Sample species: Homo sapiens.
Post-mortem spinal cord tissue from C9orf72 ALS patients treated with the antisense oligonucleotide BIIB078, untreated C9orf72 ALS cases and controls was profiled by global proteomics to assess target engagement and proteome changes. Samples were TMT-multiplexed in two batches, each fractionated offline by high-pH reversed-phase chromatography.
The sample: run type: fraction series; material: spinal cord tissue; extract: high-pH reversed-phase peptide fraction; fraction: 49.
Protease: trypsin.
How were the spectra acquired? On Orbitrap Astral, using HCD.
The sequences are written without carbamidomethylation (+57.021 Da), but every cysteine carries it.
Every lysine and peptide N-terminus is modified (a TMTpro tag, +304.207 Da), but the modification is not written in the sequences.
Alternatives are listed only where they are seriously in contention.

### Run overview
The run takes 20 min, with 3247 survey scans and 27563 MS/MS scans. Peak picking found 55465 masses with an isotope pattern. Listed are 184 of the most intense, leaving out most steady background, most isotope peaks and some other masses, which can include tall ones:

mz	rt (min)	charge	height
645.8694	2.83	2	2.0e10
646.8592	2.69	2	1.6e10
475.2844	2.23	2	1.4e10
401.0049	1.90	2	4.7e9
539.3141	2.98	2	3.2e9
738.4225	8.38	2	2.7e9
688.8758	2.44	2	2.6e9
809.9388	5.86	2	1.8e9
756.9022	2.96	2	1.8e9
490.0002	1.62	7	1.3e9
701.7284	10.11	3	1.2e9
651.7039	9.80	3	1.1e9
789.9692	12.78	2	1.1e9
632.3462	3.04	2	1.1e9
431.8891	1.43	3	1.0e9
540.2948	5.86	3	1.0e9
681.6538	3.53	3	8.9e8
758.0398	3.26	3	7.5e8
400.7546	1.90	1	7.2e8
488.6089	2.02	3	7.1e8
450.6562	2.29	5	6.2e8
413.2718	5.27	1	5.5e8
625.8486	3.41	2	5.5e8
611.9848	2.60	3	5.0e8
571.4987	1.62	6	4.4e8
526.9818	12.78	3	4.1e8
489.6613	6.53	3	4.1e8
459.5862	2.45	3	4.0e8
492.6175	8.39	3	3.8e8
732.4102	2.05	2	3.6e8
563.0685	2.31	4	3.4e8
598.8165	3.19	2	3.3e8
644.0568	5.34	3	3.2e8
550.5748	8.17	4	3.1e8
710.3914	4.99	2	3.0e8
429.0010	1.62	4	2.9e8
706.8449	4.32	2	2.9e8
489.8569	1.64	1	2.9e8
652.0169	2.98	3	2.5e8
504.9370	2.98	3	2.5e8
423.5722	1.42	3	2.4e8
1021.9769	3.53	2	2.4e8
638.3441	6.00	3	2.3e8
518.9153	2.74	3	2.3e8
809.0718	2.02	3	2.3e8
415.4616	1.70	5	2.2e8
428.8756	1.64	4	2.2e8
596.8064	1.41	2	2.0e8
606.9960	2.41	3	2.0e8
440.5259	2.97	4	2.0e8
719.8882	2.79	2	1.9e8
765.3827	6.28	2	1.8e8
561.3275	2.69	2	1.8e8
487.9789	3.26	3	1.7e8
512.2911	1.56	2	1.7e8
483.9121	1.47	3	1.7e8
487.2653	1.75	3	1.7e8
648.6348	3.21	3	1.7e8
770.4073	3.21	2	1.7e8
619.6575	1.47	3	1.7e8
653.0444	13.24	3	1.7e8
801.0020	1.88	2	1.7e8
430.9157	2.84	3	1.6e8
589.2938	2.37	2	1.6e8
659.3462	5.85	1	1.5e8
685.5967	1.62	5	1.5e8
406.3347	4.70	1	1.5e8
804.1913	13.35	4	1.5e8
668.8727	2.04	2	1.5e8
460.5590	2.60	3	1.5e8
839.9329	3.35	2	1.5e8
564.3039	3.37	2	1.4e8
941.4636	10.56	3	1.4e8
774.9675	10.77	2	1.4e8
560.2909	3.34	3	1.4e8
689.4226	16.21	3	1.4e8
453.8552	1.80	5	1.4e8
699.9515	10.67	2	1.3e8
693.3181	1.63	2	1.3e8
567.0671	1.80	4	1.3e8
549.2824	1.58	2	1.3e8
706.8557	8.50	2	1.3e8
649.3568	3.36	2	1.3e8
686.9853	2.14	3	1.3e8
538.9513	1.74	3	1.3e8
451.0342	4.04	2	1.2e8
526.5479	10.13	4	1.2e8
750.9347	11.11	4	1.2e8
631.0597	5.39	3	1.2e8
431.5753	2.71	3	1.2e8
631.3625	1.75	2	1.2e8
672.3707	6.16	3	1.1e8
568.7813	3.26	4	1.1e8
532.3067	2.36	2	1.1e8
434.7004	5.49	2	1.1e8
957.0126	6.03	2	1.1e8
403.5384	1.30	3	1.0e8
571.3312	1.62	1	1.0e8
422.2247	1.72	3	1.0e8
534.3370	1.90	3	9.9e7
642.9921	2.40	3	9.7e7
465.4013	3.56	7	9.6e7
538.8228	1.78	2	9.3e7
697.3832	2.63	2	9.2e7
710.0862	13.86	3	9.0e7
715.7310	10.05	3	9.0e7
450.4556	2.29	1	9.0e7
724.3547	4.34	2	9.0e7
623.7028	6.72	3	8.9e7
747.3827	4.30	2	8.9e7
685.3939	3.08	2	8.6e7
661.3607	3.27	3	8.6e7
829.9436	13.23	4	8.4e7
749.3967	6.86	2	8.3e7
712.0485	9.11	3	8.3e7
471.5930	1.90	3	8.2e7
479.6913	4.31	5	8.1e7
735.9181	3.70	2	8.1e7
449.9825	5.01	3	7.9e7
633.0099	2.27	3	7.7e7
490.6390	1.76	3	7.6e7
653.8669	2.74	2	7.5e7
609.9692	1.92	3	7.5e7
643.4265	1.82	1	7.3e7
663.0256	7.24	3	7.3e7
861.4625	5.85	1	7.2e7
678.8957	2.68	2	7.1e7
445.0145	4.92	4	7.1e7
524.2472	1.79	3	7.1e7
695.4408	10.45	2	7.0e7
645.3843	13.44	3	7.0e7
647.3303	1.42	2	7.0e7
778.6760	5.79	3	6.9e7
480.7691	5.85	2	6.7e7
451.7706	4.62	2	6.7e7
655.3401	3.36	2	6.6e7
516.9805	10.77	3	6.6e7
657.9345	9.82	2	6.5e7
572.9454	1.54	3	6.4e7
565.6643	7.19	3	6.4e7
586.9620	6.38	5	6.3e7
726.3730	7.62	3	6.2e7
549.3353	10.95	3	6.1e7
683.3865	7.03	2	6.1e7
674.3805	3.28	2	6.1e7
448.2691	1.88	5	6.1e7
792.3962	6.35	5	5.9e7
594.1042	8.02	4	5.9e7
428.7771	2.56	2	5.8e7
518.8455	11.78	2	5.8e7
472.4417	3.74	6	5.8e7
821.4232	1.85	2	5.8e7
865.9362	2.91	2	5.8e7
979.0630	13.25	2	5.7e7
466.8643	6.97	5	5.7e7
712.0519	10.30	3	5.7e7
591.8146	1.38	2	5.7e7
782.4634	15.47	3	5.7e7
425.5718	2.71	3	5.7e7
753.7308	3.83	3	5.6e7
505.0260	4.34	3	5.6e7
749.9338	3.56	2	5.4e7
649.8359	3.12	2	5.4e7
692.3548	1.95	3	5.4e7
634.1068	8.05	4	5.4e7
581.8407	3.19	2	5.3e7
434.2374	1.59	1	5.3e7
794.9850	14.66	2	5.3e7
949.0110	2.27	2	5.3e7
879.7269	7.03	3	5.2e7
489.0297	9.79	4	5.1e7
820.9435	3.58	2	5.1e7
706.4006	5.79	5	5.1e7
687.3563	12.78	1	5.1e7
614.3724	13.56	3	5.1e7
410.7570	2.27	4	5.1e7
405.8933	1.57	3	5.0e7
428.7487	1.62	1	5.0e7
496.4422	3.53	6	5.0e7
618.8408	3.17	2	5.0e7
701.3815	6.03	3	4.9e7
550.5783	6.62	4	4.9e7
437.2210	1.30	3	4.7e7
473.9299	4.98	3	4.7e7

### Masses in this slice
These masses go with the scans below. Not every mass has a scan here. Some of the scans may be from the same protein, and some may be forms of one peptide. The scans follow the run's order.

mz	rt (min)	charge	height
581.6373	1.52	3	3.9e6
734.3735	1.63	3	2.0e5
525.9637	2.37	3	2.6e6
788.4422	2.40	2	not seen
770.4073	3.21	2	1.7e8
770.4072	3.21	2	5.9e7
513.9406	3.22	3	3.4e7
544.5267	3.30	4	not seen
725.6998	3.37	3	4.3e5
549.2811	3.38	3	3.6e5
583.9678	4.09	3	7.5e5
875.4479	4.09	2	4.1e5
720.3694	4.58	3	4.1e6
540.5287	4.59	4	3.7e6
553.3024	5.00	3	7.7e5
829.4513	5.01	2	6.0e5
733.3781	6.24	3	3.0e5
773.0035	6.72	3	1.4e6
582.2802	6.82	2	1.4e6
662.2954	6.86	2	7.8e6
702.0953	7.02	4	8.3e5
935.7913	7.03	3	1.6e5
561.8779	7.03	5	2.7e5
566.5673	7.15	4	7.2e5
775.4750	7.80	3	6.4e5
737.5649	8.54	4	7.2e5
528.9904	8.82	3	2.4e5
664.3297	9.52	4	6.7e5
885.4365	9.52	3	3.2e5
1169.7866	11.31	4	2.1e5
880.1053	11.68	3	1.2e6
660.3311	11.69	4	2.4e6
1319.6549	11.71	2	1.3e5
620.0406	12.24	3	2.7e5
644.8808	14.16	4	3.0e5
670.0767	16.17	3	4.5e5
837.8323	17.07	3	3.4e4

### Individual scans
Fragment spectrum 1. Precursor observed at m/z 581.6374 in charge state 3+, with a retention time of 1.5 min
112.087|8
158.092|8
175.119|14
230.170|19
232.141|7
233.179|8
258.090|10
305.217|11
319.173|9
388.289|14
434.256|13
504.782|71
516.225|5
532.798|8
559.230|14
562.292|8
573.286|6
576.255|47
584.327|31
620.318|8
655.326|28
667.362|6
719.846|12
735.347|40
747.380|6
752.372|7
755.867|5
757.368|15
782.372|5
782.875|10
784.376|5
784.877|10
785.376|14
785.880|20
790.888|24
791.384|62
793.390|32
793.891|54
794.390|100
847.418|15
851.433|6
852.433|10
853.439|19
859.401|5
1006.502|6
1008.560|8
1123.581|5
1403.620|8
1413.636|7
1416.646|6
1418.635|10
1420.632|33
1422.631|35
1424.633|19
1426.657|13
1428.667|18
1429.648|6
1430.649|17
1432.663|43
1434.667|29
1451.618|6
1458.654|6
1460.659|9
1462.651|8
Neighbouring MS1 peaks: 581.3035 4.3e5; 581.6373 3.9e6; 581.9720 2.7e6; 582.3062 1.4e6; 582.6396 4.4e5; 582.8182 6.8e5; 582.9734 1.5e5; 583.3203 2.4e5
First choice: EGEDKPCSGR (confidence 0.99)
Protein: Integrin beta-4 (ITGB4, P16144)
Annotated peaks:
504.78 → y6^2
576.26 → y5
735.35 → b4
584.33 → b5^2
655.33 → y9^2
559.23 → y5-NH3
175.12 → y1
434.26 → b1
319.17 → y3
1008.56 → y6
562.29 → y7^2
158.09 → y1-NH3
620.32 → b3
112.09 → imm. R-NH3
232.14 → y2
747.38 → b8-H2O^2
1123.58 → y7

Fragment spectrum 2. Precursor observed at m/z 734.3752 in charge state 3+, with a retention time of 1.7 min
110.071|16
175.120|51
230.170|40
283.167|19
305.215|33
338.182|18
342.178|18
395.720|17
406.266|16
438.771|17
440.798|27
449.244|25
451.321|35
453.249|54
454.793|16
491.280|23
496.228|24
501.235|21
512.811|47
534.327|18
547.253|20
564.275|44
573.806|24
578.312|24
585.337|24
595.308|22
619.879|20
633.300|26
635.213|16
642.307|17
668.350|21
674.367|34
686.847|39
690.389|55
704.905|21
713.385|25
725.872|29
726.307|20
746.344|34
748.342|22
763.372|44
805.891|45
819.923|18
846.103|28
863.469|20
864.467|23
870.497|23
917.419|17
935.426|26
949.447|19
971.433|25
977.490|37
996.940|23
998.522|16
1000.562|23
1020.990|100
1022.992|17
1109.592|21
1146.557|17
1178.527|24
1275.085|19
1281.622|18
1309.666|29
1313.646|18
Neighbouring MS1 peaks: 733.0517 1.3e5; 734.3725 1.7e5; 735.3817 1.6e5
First choice: NGKDQDGDQAPEYR (confidence 0.99)
Protein: Myelin-oligodendrocyte glycoprotein (MOG, Q16653)
Annotated peaks:
175.12 → y1
763.37 → y6
564.28 → y4
746.34 → y6-NH3
305.22 → cleaved tag
935.43 → y8
1178.53 → y10
547.25 → y4-NH3
338.18 → y2
917.42 → y8-H2O
454.79 → b3^2

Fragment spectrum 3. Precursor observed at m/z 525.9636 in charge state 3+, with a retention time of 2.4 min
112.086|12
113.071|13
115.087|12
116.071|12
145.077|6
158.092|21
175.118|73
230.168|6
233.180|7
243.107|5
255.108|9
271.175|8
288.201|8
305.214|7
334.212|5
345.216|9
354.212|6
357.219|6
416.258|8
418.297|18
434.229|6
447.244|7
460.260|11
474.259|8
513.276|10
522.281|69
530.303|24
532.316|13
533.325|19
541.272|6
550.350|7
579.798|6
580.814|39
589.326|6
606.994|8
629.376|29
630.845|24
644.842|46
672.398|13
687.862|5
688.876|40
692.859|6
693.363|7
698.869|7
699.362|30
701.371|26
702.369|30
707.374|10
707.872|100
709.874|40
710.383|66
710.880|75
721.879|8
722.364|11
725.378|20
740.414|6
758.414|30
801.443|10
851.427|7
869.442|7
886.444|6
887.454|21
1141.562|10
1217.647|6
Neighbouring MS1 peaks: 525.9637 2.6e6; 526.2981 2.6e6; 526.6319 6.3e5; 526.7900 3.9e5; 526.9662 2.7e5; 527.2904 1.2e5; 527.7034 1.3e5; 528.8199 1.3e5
First choice: IDREEVNQLR (confidence 0.99)
Protein: Protocadherin-7 (PCDH7, O60245)
Annotated peaks:
175.12 → y1
522.28 → y8^2
644.84 → b8^2
580.81 → b7^2
758.41 → y6
629.38 → y5
530.30 → y4
158.09 → y1-NH3
887.45 → y7
533.33 → b2
418.30 → b1
672.40 → b3-NH3
112.09 → imm. R-NH3
513.28 → y4-NH3
801.44 → b4-NH3
1141.56 → y9-NH3
345.22 → b3^2
271.18 → y2-NH3
416.26 → y3
288.20 → y2
474.26 → b5^2
305.21 → cleaved tag
869.44 → y7-H2O
579.80 → y9^2
243.11 → internal NQ

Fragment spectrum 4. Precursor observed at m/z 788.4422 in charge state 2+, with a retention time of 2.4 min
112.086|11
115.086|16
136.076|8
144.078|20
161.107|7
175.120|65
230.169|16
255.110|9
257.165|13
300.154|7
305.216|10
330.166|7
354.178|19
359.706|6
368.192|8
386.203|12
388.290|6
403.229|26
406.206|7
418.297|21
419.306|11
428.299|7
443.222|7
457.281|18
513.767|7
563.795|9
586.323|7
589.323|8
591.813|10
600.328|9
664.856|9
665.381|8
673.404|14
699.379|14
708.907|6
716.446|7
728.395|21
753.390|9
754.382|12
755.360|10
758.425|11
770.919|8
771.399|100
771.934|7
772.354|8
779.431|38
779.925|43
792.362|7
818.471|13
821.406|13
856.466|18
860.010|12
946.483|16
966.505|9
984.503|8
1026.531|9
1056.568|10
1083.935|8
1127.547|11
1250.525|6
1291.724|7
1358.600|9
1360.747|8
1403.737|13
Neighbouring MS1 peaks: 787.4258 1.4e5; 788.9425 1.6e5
The same neutral mass as scan 3, at another charge and at about the same time. Shared peaks include that scan's b1, y1 and y6.
First choice: IDREEVNQLR (confidence 0.90)
Protein: Protocadherin-7 (PCDH7, O60245)
Annotated peaks:
175.12 → y1
779.93 → parent-NH3^2
779.43 → parent-H2O^2
418.30 → b1
818.47 → b4
758.43 → y6
112.09 → imm. R-NH3
305.22 → cleaved tag
1026.53 → y8-NH3
513.77 → y8-NH3^2

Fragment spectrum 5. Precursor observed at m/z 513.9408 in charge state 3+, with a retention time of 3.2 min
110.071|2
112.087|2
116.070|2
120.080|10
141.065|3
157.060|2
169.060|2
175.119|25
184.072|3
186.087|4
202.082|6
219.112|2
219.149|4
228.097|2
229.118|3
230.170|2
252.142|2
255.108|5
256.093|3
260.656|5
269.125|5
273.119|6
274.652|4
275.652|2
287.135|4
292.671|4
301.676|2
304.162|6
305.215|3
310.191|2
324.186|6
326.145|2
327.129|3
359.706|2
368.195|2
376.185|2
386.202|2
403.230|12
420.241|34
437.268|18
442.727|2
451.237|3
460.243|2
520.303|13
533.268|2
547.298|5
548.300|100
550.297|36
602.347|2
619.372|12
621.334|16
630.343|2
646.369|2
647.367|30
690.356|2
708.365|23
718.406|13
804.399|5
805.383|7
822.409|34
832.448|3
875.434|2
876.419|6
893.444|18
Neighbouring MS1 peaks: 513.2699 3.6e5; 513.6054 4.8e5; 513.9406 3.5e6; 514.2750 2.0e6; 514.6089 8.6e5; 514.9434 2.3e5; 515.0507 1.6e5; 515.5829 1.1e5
First choice: DQVANSAFVER (confidence 0.99)
Protein: Heat shock protein HSP 90-alpha (HSP90AA1, P07900)
Annotated peaks:
548.30 → b2
550.30 → y4
420.24 → b1
822.41 → y7
647.37 → b3
175.12 → y1
708.37 → y6
893.44 → y8
621.33 → y5
520.30 → a2
718.41 → b4
619.37 → a3
403.23 → y3
120.08 → imm. F
805.38 → y7-NH3
876.42 → y8-NH3
202.08 → internal NS
304.16 → y2
273.12 → internal ANS
255.11 → internal ANS-H2O
804.40 → y7-H2O
287.14 → y2-NH3
186.09 → internal AN
305.22 → cleaved tag
184.07 → internal NS-H2O
229.12 → internal VE
832.45 → b5
219.11 → internal AF
630.34 → b3-NH3
112.09 → imm. R-NH3
386.20 → y3-NH3
690.36 → y6-H2O
275.65 → y4^2
875.43 → y8-H2O
533.27 → y4-NH3
376.19 → internal FVE

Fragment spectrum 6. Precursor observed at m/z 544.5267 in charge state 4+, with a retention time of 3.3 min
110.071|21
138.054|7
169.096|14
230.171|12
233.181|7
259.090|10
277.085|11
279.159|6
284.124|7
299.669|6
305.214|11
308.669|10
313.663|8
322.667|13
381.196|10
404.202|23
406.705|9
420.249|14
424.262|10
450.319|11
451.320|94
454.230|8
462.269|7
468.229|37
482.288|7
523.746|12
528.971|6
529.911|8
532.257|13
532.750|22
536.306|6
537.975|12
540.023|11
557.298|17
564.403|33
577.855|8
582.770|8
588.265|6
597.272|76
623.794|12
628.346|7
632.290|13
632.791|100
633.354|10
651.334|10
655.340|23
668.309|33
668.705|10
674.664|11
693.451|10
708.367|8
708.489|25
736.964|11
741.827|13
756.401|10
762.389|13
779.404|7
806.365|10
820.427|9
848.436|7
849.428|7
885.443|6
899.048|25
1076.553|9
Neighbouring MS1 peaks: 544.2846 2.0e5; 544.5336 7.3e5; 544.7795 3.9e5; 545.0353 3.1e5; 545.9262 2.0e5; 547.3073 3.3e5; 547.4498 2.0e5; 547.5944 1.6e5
First choice: DHSYQEEAAM[+15.9949]ELK (confidence 0.99)
Protein: Myelin-oligodendrocyte glycoprotein (MOG, Q16653)
Annotated peaks:
632.79 → b8^2
451.32 → y1
597.27 → b7^2
468.23 → b5^2
564.40 → y2
668.31 → b9^2
404.20 → b4^2
532.75 → b6^2
110.07 → imm. H
557.30 → b2
322.67 → b3^2
741.83 → b10^2
523.75 → b6-H2O^2
623.79 → b8-H2O^2
305.21 → cleaved tag
540.02 → parent-H2O^4
277.09 → internal M[+15.9949]E
259.09 → internal EE
693.45 → y3
313.66 → b3-H2O^2
588.27 → b7-H2O^2

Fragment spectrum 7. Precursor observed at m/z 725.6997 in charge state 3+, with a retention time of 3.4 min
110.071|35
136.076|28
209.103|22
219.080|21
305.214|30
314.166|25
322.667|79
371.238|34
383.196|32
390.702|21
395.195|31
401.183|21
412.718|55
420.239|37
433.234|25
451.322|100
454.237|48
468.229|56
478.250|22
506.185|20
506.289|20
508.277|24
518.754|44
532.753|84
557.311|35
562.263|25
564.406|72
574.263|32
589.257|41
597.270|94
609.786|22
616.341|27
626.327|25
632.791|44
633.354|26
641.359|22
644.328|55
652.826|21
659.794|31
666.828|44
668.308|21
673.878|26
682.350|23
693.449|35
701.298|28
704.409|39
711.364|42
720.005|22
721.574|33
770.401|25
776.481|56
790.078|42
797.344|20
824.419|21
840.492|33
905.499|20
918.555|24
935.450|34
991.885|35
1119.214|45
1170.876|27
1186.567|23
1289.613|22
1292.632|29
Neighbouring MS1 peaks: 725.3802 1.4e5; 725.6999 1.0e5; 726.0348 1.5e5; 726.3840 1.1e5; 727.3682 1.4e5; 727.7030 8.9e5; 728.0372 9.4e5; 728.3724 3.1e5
The same neutral mass as scan 6, in a different charge state and at about the same time. The peaks in common include scan 6's b5^2, b6^2, b7^2, b8^2, b9^2, y1, y2 and y3.
First choice: DHSYQEEAAM[+15.9949]ELK (confidence 0.99)
Protein: Myelin-oligodendrocyte glycoprotein (MOG, Q16653)
Annotated peaks:
451.32 → y1
597.27 → b7^2
532.75 → b6^2
322.67 → b3^2
564.41 → y2
468.23 → b5^2
776.48 → y4-CH4SO
644.33 → b3
632.79 → b8^2
420.24 → b1
557.31 → b2
110.07 → imm. H
693.45 → y3
935.45 → b5
840.49 → y4
395.20 → b4-H2O^2
659.79 → b9-NH3^2
305.21 → cleaved tag
136.08 → imm. Y
616.34 → a3
626.33 → b3-H2O
918.56 → y6-CH4SO
219.08 → internal AM[+15.9949]
668.31 → b9^2
797.34 → b11-H2O^2

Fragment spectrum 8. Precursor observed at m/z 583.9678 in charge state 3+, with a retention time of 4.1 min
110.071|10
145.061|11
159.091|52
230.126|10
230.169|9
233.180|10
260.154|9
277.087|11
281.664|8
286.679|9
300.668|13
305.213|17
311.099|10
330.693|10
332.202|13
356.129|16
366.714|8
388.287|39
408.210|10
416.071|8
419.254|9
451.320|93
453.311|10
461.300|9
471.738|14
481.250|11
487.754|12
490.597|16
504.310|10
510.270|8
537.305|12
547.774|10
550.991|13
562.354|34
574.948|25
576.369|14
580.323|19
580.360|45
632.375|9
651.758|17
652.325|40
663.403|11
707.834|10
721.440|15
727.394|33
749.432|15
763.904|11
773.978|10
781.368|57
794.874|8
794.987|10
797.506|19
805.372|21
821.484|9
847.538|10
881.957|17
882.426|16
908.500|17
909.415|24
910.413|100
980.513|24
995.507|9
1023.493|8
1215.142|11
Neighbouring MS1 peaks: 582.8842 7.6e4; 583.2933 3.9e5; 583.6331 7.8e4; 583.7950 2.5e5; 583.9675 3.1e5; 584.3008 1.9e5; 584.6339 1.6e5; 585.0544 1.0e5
First choice: MTDEEIM[+15.9949]EK (confidence 0.99)
Protein: Serine/threonine-protein kinase PAK 2 (PAK2, Q13177)
Annotated peaks:
910.41 → b5
451.32 → y1
781.37 → b4
580.36 → y2
652.33 → b3
562.35 → y2-H2O
727.39 → y3
305.21 → cleaved tag
537.31 → b2
1023.49 → b6

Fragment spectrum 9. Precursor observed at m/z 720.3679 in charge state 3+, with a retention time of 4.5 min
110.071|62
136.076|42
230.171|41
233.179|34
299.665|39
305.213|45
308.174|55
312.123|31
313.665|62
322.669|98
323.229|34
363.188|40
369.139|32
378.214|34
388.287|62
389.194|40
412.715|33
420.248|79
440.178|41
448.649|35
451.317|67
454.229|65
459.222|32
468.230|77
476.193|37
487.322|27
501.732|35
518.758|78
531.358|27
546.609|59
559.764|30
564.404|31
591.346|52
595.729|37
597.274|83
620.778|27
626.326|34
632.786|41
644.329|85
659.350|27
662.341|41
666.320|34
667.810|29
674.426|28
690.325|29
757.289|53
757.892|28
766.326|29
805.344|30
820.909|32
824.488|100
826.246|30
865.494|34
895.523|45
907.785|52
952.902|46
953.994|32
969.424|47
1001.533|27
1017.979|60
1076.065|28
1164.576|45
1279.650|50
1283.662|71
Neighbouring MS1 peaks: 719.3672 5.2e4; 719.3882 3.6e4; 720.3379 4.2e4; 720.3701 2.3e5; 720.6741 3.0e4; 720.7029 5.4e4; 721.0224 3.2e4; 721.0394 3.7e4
Relative to scan 7, the neutral mass is about 16.00 Da lighter. Shared peaks include scan 7's b1, b3, b3^2, b5^2, b7^2, b8^2, y1 and y2. Moved by the same mass: scan 7's y4 to 824.49.
First choice: DHSYQEEAAMELK (confidence 0.99)
Protein: Myelin-oligodendrocyte glycoprotein (MOG, Q16653)
Annotated peaks:
824.49 → y4
322.67 → b3^2
644.33 → b3
597.27 → b7^2
420.25 → b1
468.23 → b5^2
451.32 → y1
313.67 → b3-H2O^2
110.07 → imm. H
305.21 → cleaved tag
895.52 → y5
136.08 → imm. Y
632.79 → b8^2
626.33 → b3-H2O
459.22 → b5-H2O^2
564.40 → y2

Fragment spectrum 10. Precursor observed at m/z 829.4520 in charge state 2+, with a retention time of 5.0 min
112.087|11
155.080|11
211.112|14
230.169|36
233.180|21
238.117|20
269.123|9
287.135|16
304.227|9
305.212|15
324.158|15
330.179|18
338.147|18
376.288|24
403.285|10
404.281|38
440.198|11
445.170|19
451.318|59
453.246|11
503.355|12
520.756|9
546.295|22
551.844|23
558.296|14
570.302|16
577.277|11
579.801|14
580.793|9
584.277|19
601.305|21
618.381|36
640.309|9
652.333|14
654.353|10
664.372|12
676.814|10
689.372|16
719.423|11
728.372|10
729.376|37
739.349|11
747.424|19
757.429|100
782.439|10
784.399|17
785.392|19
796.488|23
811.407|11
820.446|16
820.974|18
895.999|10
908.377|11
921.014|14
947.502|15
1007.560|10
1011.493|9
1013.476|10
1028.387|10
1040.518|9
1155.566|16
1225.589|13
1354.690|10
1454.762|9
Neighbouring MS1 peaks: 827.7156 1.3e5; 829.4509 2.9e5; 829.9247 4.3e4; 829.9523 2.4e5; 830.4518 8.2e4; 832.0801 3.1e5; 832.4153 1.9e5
First choice: VVDEEAMEK (confidence 0.99)
Protein: Bifunctional peptidase and (3S)-lysyl hydroxylase JMJD7 (JMJD7, P0C870) (or a close relative)
Annotated peaks:
451.32 → y1
404.28 → b1
618.38 → b3
376.29 → a1
747.42 → b4
820.45 → parent-H2O^2
1155.57 → y7
947.50 → b6
305.21 → cleaved tag
503.36 → b2
719.42 → a4
782.44 → y4
1040.52 → y6
520.76 → y6^2

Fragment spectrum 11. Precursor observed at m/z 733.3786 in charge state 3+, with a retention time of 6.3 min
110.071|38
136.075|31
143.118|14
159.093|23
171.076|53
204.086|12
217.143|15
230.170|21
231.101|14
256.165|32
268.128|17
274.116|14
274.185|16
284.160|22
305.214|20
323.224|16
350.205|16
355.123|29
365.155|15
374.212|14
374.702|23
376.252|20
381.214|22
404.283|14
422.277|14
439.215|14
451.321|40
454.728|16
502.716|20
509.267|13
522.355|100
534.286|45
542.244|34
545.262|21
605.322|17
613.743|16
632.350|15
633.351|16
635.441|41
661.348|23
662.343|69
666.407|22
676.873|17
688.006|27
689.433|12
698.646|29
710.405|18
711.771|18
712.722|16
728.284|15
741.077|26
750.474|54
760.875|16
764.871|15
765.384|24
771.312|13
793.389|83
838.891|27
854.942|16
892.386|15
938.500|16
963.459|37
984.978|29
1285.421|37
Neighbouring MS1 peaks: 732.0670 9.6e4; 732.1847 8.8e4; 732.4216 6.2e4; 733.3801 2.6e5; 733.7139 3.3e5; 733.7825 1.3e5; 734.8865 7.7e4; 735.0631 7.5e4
First choice: GGDAGMP[+15.9949]GIEENDLAK (confidence 0.70); else GGDAGM[+15.9949]PGIEENDLAK (confidence 0.30)
Positional isomers that this scan does not fully resolve.
Protein: Protein GOLM2 (GOLM2, Q6P4E1)
Annotated peaks (top candidate):
522.36 → y2
793.39 → b6
662.34 → b5
750.47 → y4
534.29 → b3
635.44 → y3
451.32 → y1
963.46 → b8
542.24 → internal P[+15.9949]GIEE
284.16 → internal P[+15.9949]GI
305.21 → cleaved tag
605.32 → b4

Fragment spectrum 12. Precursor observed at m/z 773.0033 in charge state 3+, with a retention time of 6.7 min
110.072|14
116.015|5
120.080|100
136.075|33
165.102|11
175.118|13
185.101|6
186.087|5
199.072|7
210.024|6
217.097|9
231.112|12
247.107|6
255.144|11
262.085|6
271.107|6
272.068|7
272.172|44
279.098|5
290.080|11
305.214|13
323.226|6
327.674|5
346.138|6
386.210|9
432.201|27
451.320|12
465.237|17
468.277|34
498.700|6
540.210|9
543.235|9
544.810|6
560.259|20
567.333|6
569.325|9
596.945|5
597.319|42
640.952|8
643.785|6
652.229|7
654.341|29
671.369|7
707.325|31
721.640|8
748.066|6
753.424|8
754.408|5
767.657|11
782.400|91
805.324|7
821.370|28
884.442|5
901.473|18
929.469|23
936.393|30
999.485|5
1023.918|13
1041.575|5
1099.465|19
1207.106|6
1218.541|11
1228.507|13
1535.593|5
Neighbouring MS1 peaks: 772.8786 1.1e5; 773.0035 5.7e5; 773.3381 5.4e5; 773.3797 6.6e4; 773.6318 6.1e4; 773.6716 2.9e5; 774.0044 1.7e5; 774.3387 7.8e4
First choice: YEGQFCEYDNFQCPR (confidence 0.99)
Protein: Integrin beta-4 (ITGB4, P16144)
Annotated peaks:
120.08 → imm. F
782.40 → b4
272.17 → y2
597.32 → b2
468.28 → b1
136.08 → imm. Y
707.33 → y5
936.39 → y7
654.34 → b3
821.37 → y6
432.20 → y3
929.47 → b5
560.26 → y4
1099.47 → y8
901.47 → a5
1228.51 → y9
175.12 → y1
305.21 → cleaved tag
255.14 → y2-NH3
1218.54 → b7
290.08 → internal CE
543.24 → y4-NH3
540.21 → internal YDNF
569.33 → a2
272.07 → internal CE-H2O
262.09 → internal CE-CO
754.41 → a4
186.09 → internal GQ
279.10 → internal YD
1535.59 → y11

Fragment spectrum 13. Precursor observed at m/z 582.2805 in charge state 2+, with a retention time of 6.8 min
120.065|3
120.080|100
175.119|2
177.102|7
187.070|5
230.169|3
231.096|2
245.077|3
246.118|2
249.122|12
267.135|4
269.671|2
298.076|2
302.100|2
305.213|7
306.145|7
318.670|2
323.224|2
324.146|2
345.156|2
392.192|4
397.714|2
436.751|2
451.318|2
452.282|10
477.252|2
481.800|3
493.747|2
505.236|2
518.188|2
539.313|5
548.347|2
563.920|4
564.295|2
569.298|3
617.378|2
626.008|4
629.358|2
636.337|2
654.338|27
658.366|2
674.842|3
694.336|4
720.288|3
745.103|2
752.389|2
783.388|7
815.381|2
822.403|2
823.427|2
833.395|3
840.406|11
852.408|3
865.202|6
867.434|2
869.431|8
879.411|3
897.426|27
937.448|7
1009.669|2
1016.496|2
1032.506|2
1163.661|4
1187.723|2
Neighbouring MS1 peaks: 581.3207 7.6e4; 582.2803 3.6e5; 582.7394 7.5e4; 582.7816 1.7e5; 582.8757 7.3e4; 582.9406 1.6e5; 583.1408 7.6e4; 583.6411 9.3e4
First choice: FSDEGGFT (confidence 0.99)
Protein: Myelin-oligodendrocyte glycoprotein (MOG, Q16653)
Annotated peaks:
120.08 → imm. F
897.43 → b6
654.34 → b3
249.12 → y2-H2O
840.41 → b5
452.28 → b1
869.43 → a6
306.15 → y3-H2O
783.39 → b4
305.21 → cleaved tag
187.07 → internal EG
539.31 → b2
267.14 → y2
120.07 → y1
879.41 → b6-H2O
245.08 → internal DE
636.34 → b3-H2O
822.40 → b5-H2O
302.10 → internal DEG

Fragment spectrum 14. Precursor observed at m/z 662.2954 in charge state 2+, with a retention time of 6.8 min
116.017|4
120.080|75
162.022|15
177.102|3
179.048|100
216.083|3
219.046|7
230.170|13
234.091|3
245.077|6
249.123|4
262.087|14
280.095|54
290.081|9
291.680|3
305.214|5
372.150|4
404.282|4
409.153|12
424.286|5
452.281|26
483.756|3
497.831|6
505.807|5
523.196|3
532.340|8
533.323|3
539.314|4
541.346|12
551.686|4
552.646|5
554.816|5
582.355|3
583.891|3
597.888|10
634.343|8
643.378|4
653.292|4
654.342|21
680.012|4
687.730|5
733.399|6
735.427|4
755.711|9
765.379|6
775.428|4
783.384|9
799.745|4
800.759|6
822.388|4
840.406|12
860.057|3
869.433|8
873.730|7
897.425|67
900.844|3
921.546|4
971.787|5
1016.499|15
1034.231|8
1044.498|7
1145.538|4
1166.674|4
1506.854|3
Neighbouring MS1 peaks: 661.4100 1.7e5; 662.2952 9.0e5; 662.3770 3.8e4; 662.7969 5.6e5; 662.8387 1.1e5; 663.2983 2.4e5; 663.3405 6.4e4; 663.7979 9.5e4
Relative to scan 13, this peptide measures about 160.03 Da heavier. Recurring here: that scan's b1, b2, b3, b4, b5 and b6. Shifted by that mass: scan 13's y1 to 280.10 (y2 here).
First choice: FSDEGGFTC (confidence 0.99)
Protein: Myelin-oligodendrocyte glycoprotein (MOG, Q16653)
Annotated peaks:
179.05 → y1
120.08 → imm. F
897.43 → b6
280.10 → y2
452.28 → b1
654.34 → b3
1016.50 → a7
262.09 → y2-H2O
409.15 → y3-H2O
840.41 → b5
783.38 → b4
869.43 → a6
1044.50 → b7
765.38 → b4-H2O
245.08 → internal DE
305.21 → cleaved tag
424.29 → a1
539.31 → b2
653.29 → parent-H2O^2
249.12 → internal FT
1145.54 → b8
822.39 → b5-H2O
523.20 → y5-H2O

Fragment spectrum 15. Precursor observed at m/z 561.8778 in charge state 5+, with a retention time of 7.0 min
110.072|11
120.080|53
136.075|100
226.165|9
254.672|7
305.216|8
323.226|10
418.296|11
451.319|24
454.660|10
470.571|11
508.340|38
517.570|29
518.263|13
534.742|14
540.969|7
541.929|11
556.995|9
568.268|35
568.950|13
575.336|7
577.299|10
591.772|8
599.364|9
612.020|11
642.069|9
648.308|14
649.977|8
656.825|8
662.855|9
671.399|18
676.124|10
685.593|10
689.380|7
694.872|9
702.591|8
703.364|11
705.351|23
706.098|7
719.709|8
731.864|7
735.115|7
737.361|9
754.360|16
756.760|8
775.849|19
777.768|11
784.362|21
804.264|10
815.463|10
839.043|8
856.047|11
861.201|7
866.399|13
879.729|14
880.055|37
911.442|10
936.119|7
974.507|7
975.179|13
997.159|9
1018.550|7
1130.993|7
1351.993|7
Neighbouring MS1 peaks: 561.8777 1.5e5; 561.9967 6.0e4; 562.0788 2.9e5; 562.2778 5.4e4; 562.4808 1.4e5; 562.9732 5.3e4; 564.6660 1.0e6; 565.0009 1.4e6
First choice: EDTEEHHLRDYFEEYGK (confidence 0.90)
Protein: Heterogeneous nuclear ribonucleoproteins A2/B1 (HNRNPA2B1, P22626)
Annotated peaks:
136.08 → imm. Y
120.08 → imm. F
508.34 → y2
451.32 → y1
671.40 → y3
648.31 → b8^2
110.07 → imm. H
226.17 → y1^2
591.77 → b7^2
254.67 → y2^2

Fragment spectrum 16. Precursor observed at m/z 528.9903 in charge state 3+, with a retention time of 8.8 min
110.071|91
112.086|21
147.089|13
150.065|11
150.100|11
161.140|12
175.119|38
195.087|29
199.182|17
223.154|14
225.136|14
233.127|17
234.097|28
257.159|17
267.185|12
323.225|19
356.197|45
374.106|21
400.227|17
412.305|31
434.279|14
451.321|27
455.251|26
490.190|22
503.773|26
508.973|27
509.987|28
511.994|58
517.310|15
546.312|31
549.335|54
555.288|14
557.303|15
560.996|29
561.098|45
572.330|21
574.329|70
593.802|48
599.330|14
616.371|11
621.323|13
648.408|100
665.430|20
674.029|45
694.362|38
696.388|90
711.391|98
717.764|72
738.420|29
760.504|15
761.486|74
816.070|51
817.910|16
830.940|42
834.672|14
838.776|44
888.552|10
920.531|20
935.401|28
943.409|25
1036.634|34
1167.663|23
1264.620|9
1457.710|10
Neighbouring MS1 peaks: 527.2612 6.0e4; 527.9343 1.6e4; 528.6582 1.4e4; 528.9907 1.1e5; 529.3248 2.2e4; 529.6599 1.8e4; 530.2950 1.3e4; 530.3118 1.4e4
First choice: LMVLIHGSGVVR (confidence 0.99)
Protein: Cotranscriptional regulator ARB2A (ARB2A, Q8WUF8)
Annotated peaks:
648.41 → b3
711.39 → y7
110.07 → imm. H
761.49 → b4
574.33 → y6
549.34 → b2
356.20 → y7^2
175.12 → y1
694.36 → y7-NH3
1036.63 → y10
1167.66 → y11
112.09 → imm. R-NH3
920.53 → y9-NH3
257.16 → y2-NH3
557.30 → y6-NH3
517.31 → y5

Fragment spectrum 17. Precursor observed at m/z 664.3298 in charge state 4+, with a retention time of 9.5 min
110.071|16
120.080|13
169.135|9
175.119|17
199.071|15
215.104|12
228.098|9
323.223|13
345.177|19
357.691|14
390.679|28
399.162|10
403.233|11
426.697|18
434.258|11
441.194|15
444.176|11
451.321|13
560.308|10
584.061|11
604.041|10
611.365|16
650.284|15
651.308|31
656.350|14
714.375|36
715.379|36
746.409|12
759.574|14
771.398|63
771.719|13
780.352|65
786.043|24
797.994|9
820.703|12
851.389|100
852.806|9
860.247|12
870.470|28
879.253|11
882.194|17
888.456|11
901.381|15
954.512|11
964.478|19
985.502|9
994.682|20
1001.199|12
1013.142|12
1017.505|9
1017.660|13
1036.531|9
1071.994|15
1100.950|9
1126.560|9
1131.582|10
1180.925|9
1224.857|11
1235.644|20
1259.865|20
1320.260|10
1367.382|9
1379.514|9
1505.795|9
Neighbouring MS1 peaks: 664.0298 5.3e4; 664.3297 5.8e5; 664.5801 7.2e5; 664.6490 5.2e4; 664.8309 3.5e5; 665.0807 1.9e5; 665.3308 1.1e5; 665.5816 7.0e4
First choice: EGCEAIVDTGTSLM[+15.9949]VGPVDEVR (confidence 0.99)
Protein: Cathepsin D (CTSD, P07339)
Annotated peaks:
851.39 → b5
780.35 → b4
771.40 → y7
714.38 → y6
651.31 → b3
870.47 → y8
964.48 → b6
175.12 → y1
357.69 → y6^2
434.26 → b1
403.23 → y3
1017.51 → y9

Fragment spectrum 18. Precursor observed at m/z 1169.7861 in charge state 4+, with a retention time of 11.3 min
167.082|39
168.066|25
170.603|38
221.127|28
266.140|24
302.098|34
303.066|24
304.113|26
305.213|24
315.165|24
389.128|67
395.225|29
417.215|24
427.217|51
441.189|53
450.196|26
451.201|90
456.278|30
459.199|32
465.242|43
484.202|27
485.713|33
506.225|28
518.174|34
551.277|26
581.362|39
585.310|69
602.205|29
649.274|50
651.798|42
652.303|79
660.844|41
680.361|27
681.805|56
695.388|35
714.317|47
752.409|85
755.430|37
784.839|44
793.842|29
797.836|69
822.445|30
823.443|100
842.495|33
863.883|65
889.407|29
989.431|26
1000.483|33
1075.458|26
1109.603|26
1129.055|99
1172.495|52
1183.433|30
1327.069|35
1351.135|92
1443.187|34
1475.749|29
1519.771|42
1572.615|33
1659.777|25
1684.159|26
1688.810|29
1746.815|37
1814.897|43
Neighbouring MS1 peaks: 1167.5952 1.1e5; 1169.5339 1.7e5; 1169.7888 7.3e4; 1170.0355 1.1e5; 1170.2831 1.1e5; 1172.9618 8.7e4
First choice: CSDYSASNLGEDSVPSPLDTNYSTSDSYTSPTFAGDEK isolated at M+3 (confidence 0.60)
Protein: Protein prune homolog 2 (PRUNE2, Q8WUY3), if the peptide is right
Annotated peaks:
823.44 → y5
752.41 → y4
1172.50 → b8-NH3
465.24 → b1
1519.77 → y11
695.39 → y3
1075.46 → b7
305.21 → cleaved tag

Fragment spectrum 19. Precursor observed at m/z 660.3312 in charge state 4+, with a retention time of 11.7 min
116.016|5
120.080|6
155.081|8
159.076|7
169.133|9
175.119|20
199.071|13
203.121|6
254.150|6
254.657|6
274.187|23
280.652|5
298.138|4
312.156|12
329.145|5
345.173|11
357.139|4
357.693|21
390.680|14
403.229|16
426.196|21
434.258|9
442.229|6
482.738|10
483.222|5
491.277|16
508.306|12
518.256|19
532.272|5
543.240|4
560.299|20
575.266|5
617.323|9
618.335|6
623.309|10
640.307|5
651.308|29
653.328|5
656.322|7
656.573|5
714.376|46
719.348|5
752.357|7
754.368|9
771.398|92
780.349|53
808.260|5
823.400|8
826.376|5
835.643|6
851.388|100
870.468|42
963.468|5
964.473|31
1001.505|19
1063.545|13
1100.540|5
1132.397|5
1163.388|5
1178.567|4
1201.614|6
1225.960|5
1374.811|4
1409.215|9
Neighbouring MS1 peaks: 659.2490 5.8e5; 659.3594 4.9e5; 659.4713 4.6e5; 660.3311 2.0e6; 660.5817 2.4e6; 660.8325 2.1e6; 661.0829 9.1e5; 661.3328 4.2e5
Compared with scan 17, this peptide measures about 15.99 Da lighter. Shared peaks include scan 17's b5, b6, y1, y3, y6, y6^2, y7 and y8. Shifted by that mass: scan 17's y9 to 1001.51.
First choice: EGCEAIVDTGTSLMVGPVDEVR (confidence 0.99)
Protein: Cathepsin D (CTSD, P07339)
Annotated peaks:
851.39 → b5
771.40 → y7
780.35 → b4
714.38 → y6
870.47 → y8
964.47 → b6
651.31 → b3
274.19 → y2
357.69 → y6^2
175.12 → y1
1001.51 → y9
518.26 → y4
491.28 → b2
403.23 → y3
1063.55 → b7
312.16 → internal PVD
623.31 → a3
617.32 → y5
434.26 → b1
754.37 → y7-NH3
155.08 → internal GP
752.36 → a4
159.08 → internal TG
1201.61 → y11
254.15 → internal VGP
1178.57 → b8

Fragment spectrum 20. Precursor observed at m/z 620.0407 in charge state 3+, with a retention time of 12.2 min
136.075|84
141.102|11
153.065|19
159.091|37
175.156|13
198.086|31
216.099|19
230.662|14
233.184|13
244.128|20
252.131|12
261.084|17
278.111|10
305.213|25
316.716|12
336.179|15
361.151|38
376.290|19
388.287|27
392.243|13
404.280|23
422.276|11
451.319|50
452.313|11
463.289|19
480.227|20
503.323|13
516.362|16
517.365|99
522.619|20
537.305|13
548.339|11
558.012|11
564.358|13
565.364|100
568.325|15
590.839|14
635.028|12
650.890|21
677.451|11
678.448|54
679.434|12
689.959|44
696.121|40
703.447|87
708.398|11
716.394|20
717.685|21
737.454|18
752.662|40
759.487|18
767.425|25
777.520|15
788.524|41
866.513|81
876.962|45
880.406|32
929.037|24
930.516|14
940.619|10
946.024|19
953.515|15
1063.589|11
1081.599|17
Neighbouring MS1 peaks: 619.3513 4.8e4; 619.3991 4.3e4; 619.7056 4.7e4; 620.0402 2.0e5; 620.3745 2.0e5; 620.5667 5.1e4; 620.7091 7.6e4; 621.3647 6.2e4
First choice: VLWYNTVLNK (confidence 0.99)
Protein: Dol-P-Man:Man(7)GlcNAc(2)-PP-Dol alpha-1,6-mannosyltransferase (ALG12, Q9BV10)
Annotated peaks:
565.36 → y2
517.37 → b2
703.45 → b3
136.08 → imm. Y
866.51 → b4
678.45 → y3
451.32 → y1
159.09 → imm. W
198.09 → internal NT-H2O
305.21 → cleaved tag
404.28 → b1
376.29 → a1
216.10 → internal NT
1081.60 → b6
777.52 → y4
1063.59 → b6-H2O
548.34 → y2-NH3
278.11 → internal YN

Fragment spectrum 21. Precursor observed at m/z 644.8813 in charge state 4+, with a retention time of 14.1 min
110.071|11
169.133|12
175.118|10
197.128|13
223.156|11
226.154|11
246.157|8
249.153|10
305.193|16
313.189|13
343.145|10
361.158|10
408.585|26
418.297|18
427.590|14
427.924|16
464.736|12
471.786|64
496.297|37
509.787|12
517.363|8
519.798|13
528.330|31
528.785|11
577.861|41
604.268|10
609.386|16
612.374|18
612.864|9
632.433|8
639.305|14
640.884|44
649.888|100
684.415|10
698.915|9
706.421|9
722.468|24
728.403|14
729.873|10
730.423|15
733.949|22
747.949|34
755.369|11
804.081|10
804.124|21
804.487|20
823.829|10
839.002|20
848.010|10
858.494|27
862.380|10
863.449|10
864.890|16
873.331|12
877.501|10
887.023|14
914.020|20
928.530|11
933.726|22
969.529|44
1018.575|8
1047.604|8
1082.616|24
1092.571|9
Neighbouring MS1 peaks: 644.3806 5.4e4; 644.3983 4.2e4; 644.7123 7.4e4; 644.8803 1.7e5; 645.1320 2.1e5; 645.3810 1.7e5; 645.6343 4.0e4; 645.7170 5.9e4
First choice: RPVLGDIVSGPVLSCLLHIAR (confidence 0.98)
Protein: WD repeat-containing protein 81 (WDR81, Q562E7)
Annotated peaks:
649.89 → b10^2
471.79 → b6^2
969.53 → y8
640.88 → b10-H2O^2
577.86 → b8^2
496.30 → y4
747.95 → b12^2
528.33 → b7^2
722.47 → y6
1082.62 → y9
839.00 → b14-H2O^2
804.49 → b13^2
612.37 → b9-H2O^2
305.19 → y5^2
609.39 → y5
197.13 → internal PV
169.13 → internal PV-CO
110.07 → imm. H
848.01 → b14^2
175.12 → y1
612.86 → b9-NH3^2
246.16 → y2

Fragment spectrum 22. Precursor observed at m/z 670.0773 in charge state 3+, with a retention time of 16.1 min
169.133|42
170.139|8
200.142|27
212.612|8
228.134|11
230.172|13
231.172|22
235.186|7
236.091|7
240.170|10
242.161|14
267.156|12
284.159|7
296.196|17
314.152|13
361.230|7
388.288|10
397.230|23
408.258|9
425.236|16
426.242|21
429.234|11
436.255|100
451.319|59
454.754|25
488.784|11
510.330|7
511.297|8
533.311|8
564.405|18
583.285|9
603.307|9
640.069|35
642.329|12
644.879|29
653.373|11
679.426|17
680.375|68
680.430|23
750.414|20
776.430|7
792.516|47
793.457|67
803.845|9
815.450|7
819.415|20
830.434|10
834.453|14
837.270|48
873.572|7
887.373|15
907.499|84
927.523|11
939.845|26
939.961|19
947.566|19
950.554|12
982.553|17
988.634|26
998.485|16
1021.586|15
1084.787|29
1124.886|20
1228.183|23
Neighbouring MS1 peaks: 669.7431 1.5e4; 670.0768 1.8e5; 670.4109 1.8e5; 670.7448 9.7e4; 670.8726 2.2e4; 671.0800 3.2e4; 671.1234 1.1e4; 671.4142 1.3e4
First choice: MPFINIPVLDIK (confidence 0.99)
Protein: Reversion-inducing cysteine-rich protein with Kazal motifs (RECK, O95980)
Annotated peaks:
436.26 → b1
907.50 → b5
680.38 → b3
793.46 → b4
451.32 → y1
792.52 → y4
988.63 → y6
564.41 → y2
679.43 → y3
425.24 → internal PVLD
408.26 → a1
533.31 → b2
873.57 → y5-H2O

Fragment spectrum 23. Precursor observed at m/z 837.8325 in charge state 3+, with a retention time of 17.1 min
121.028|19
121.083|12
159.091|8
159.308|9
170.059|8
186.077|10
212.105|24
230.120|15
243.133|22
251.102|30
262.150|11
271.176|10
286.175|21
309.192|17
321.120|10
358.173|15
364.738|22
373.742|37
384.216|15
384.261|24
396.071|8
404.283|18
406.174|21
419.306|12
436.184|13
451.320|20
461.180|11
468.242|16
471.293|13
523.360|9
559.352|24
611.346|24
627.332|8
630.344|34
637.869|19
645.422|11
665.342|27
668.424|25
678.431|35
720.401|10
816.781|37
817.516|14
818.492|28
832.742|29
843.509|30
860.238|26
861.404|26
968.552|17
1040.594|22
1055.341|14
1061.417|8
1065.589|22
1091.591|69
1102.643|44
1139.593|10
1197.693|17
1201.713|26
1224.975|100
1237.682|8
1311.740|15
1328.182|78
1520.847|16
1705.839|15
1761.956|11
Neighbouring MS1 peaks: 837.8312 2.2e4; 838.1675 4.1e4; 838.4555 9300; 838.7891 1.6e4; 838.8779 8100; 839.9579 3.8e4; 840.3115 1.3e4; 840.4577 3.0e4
First choice: VQITAIGDVLGPSINGLASLIR (confidence 0.90)
Protein: CD109 antigen (CD109, Q6YHK3)
Annotated peaks:
1102.64 → b8
843.51 → y8
1201.71 → b9
559.35 → y5
384.26 → y3-NH3
404.28 → b1
1197.69 → y12
817.52 → b5
471.29 → y4-NH3
645.42 → b3
271.18 → y2-NH3

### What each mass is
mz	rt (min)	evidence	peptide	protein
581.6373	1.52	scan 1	EGEDKPCSGR	ITGB4
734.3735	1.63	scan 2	NGKDQDGDQAPEYR	MOG
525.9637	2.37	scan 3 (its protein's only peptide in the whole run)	IDREEVNQLR	PCDH7 (rests on one peptide)
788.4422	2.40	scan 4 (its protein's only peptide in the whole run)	IDREEVNQLR	PCDH7 (rests on one peptide)
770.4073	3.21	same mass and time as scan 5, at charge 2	DQVANSAFVER	HSP90AA1
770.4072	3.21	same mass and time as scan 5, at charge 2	DQVANSAFVER	HSP90AA1
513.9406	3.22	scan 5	DQVANSAFVER	HSP90AA1
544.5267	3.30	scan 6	DHSYQEEAAM[+15.9949]ELK	MOG
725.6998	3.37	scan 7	DHSYQEEAAM[+15.9949]ELK	MOG
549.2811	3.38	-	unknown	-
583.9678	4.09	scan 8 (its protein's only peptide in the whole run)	MTDEEIM[+15.9949]EK	PAK2 (rests on one peptide)
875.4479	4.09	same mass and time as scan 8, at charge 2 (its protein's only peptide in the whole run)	MTDEEIM[+15.9949]EK	PAK2 (rests on one peptide)
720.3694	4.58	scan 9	DHSYQEEAAMELK	MOG
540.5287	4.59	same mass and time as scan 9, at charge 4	DHSYQEEAAMELK	MOG
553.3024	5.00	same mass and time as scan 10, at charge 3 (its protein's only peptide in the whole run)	VVDEEAMEK	JMJD7 (or a close relative) (rests on one peptide)
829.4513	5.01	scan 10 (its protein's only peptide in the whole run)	VVDEEAMEK	JMJD7 (or a close relative) (rests on one peptide)
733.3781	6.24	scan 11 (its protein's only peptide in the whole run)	GGDAGMP[+15.9949]GIEENDLAK (site uncertain)	GOLM2 (rests on one peptide)
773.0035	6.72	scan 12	YEGQFCEYDNFQCPR	ITGB4
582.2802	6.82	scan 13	FSDEGGFT	MOG
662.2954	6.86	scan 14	FSDEGGFTC	MOG
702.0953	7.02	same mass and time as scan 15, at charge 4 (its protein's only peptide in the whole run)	EDTEEHHLRDYFEEYGK	HNRNPA2B1 (rests on one peptide)
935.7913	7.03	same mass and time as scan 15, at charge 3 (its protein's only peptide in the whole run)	EDTEEHHLRDYFEEYGK	HNRNPA2B1 (rests on one peptide)
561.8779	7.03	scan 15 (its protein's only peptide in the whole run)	EDTEEHHLRDYFEEYGK	HNRNPA2B1 (rests on one peptide)
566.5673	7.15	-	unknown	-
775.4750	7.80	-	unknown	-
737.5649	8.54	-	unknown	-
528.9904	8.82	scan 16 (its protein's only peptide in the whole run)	LMVLIHGSGVVR	ARB2A (rests on one peptide)
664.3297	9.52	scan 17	EGCEAIVDTGTSLM[+15.9949]VGPVDEVR	CTSD
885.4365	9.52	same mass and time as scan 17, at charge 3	EGCEAIVDTGTSLM[+15.9949]VGPVDEVR	CTSD
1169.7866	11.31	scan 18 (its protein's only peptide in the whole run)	CSDYSASNLGEDSVPSPLDTNYSTSDSYTSPTFAGDEK isolated at M+3 (uncertain)	PRUNE2, if the peptide is right (rests on one peptide)
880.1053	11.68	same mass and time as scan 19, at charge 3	EGCEAIVDTGTSLMVGPVDEVR	CTSD
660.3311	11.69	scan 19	EGCEAIVDTGTSLMVGPVDEVR	CTSD
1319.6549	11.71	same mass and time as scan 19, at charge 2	EGCEAIVDTGTSLMVGPVDEVR	CTSD
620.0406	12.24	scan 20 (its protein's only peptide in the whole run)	VLWYNTVLNK	ALG12 (rests on one peptide)
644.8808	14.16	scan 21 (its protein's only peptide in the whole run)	RPVLGDIVSGPVLSCLLHIAR	WDR81 (rests on one peptide)
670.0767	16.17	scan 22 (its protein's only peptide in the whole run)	MPFINIPVLDIK	RECK (rests on one peptide)
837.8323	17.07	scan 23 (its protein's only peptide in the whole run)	VQITAIGDVLGPSINGLASLIR	CD109 (rests on one peptide)

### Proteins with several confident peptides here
- Scans 1 and 12: 2 peptides of Integrin beta-4 (ITGB4, P16144). These scans cover residues 506-515 and 531-545 of its 1822 residues.
- Scans 2, 6, 7, 9, 13 and 14: 4 peptides of Myelin-oligodendrocyte glycoprotein (MOG, Q16653). These scans cover residues 82-95, 119-127 and 131-143 of its 247 residues.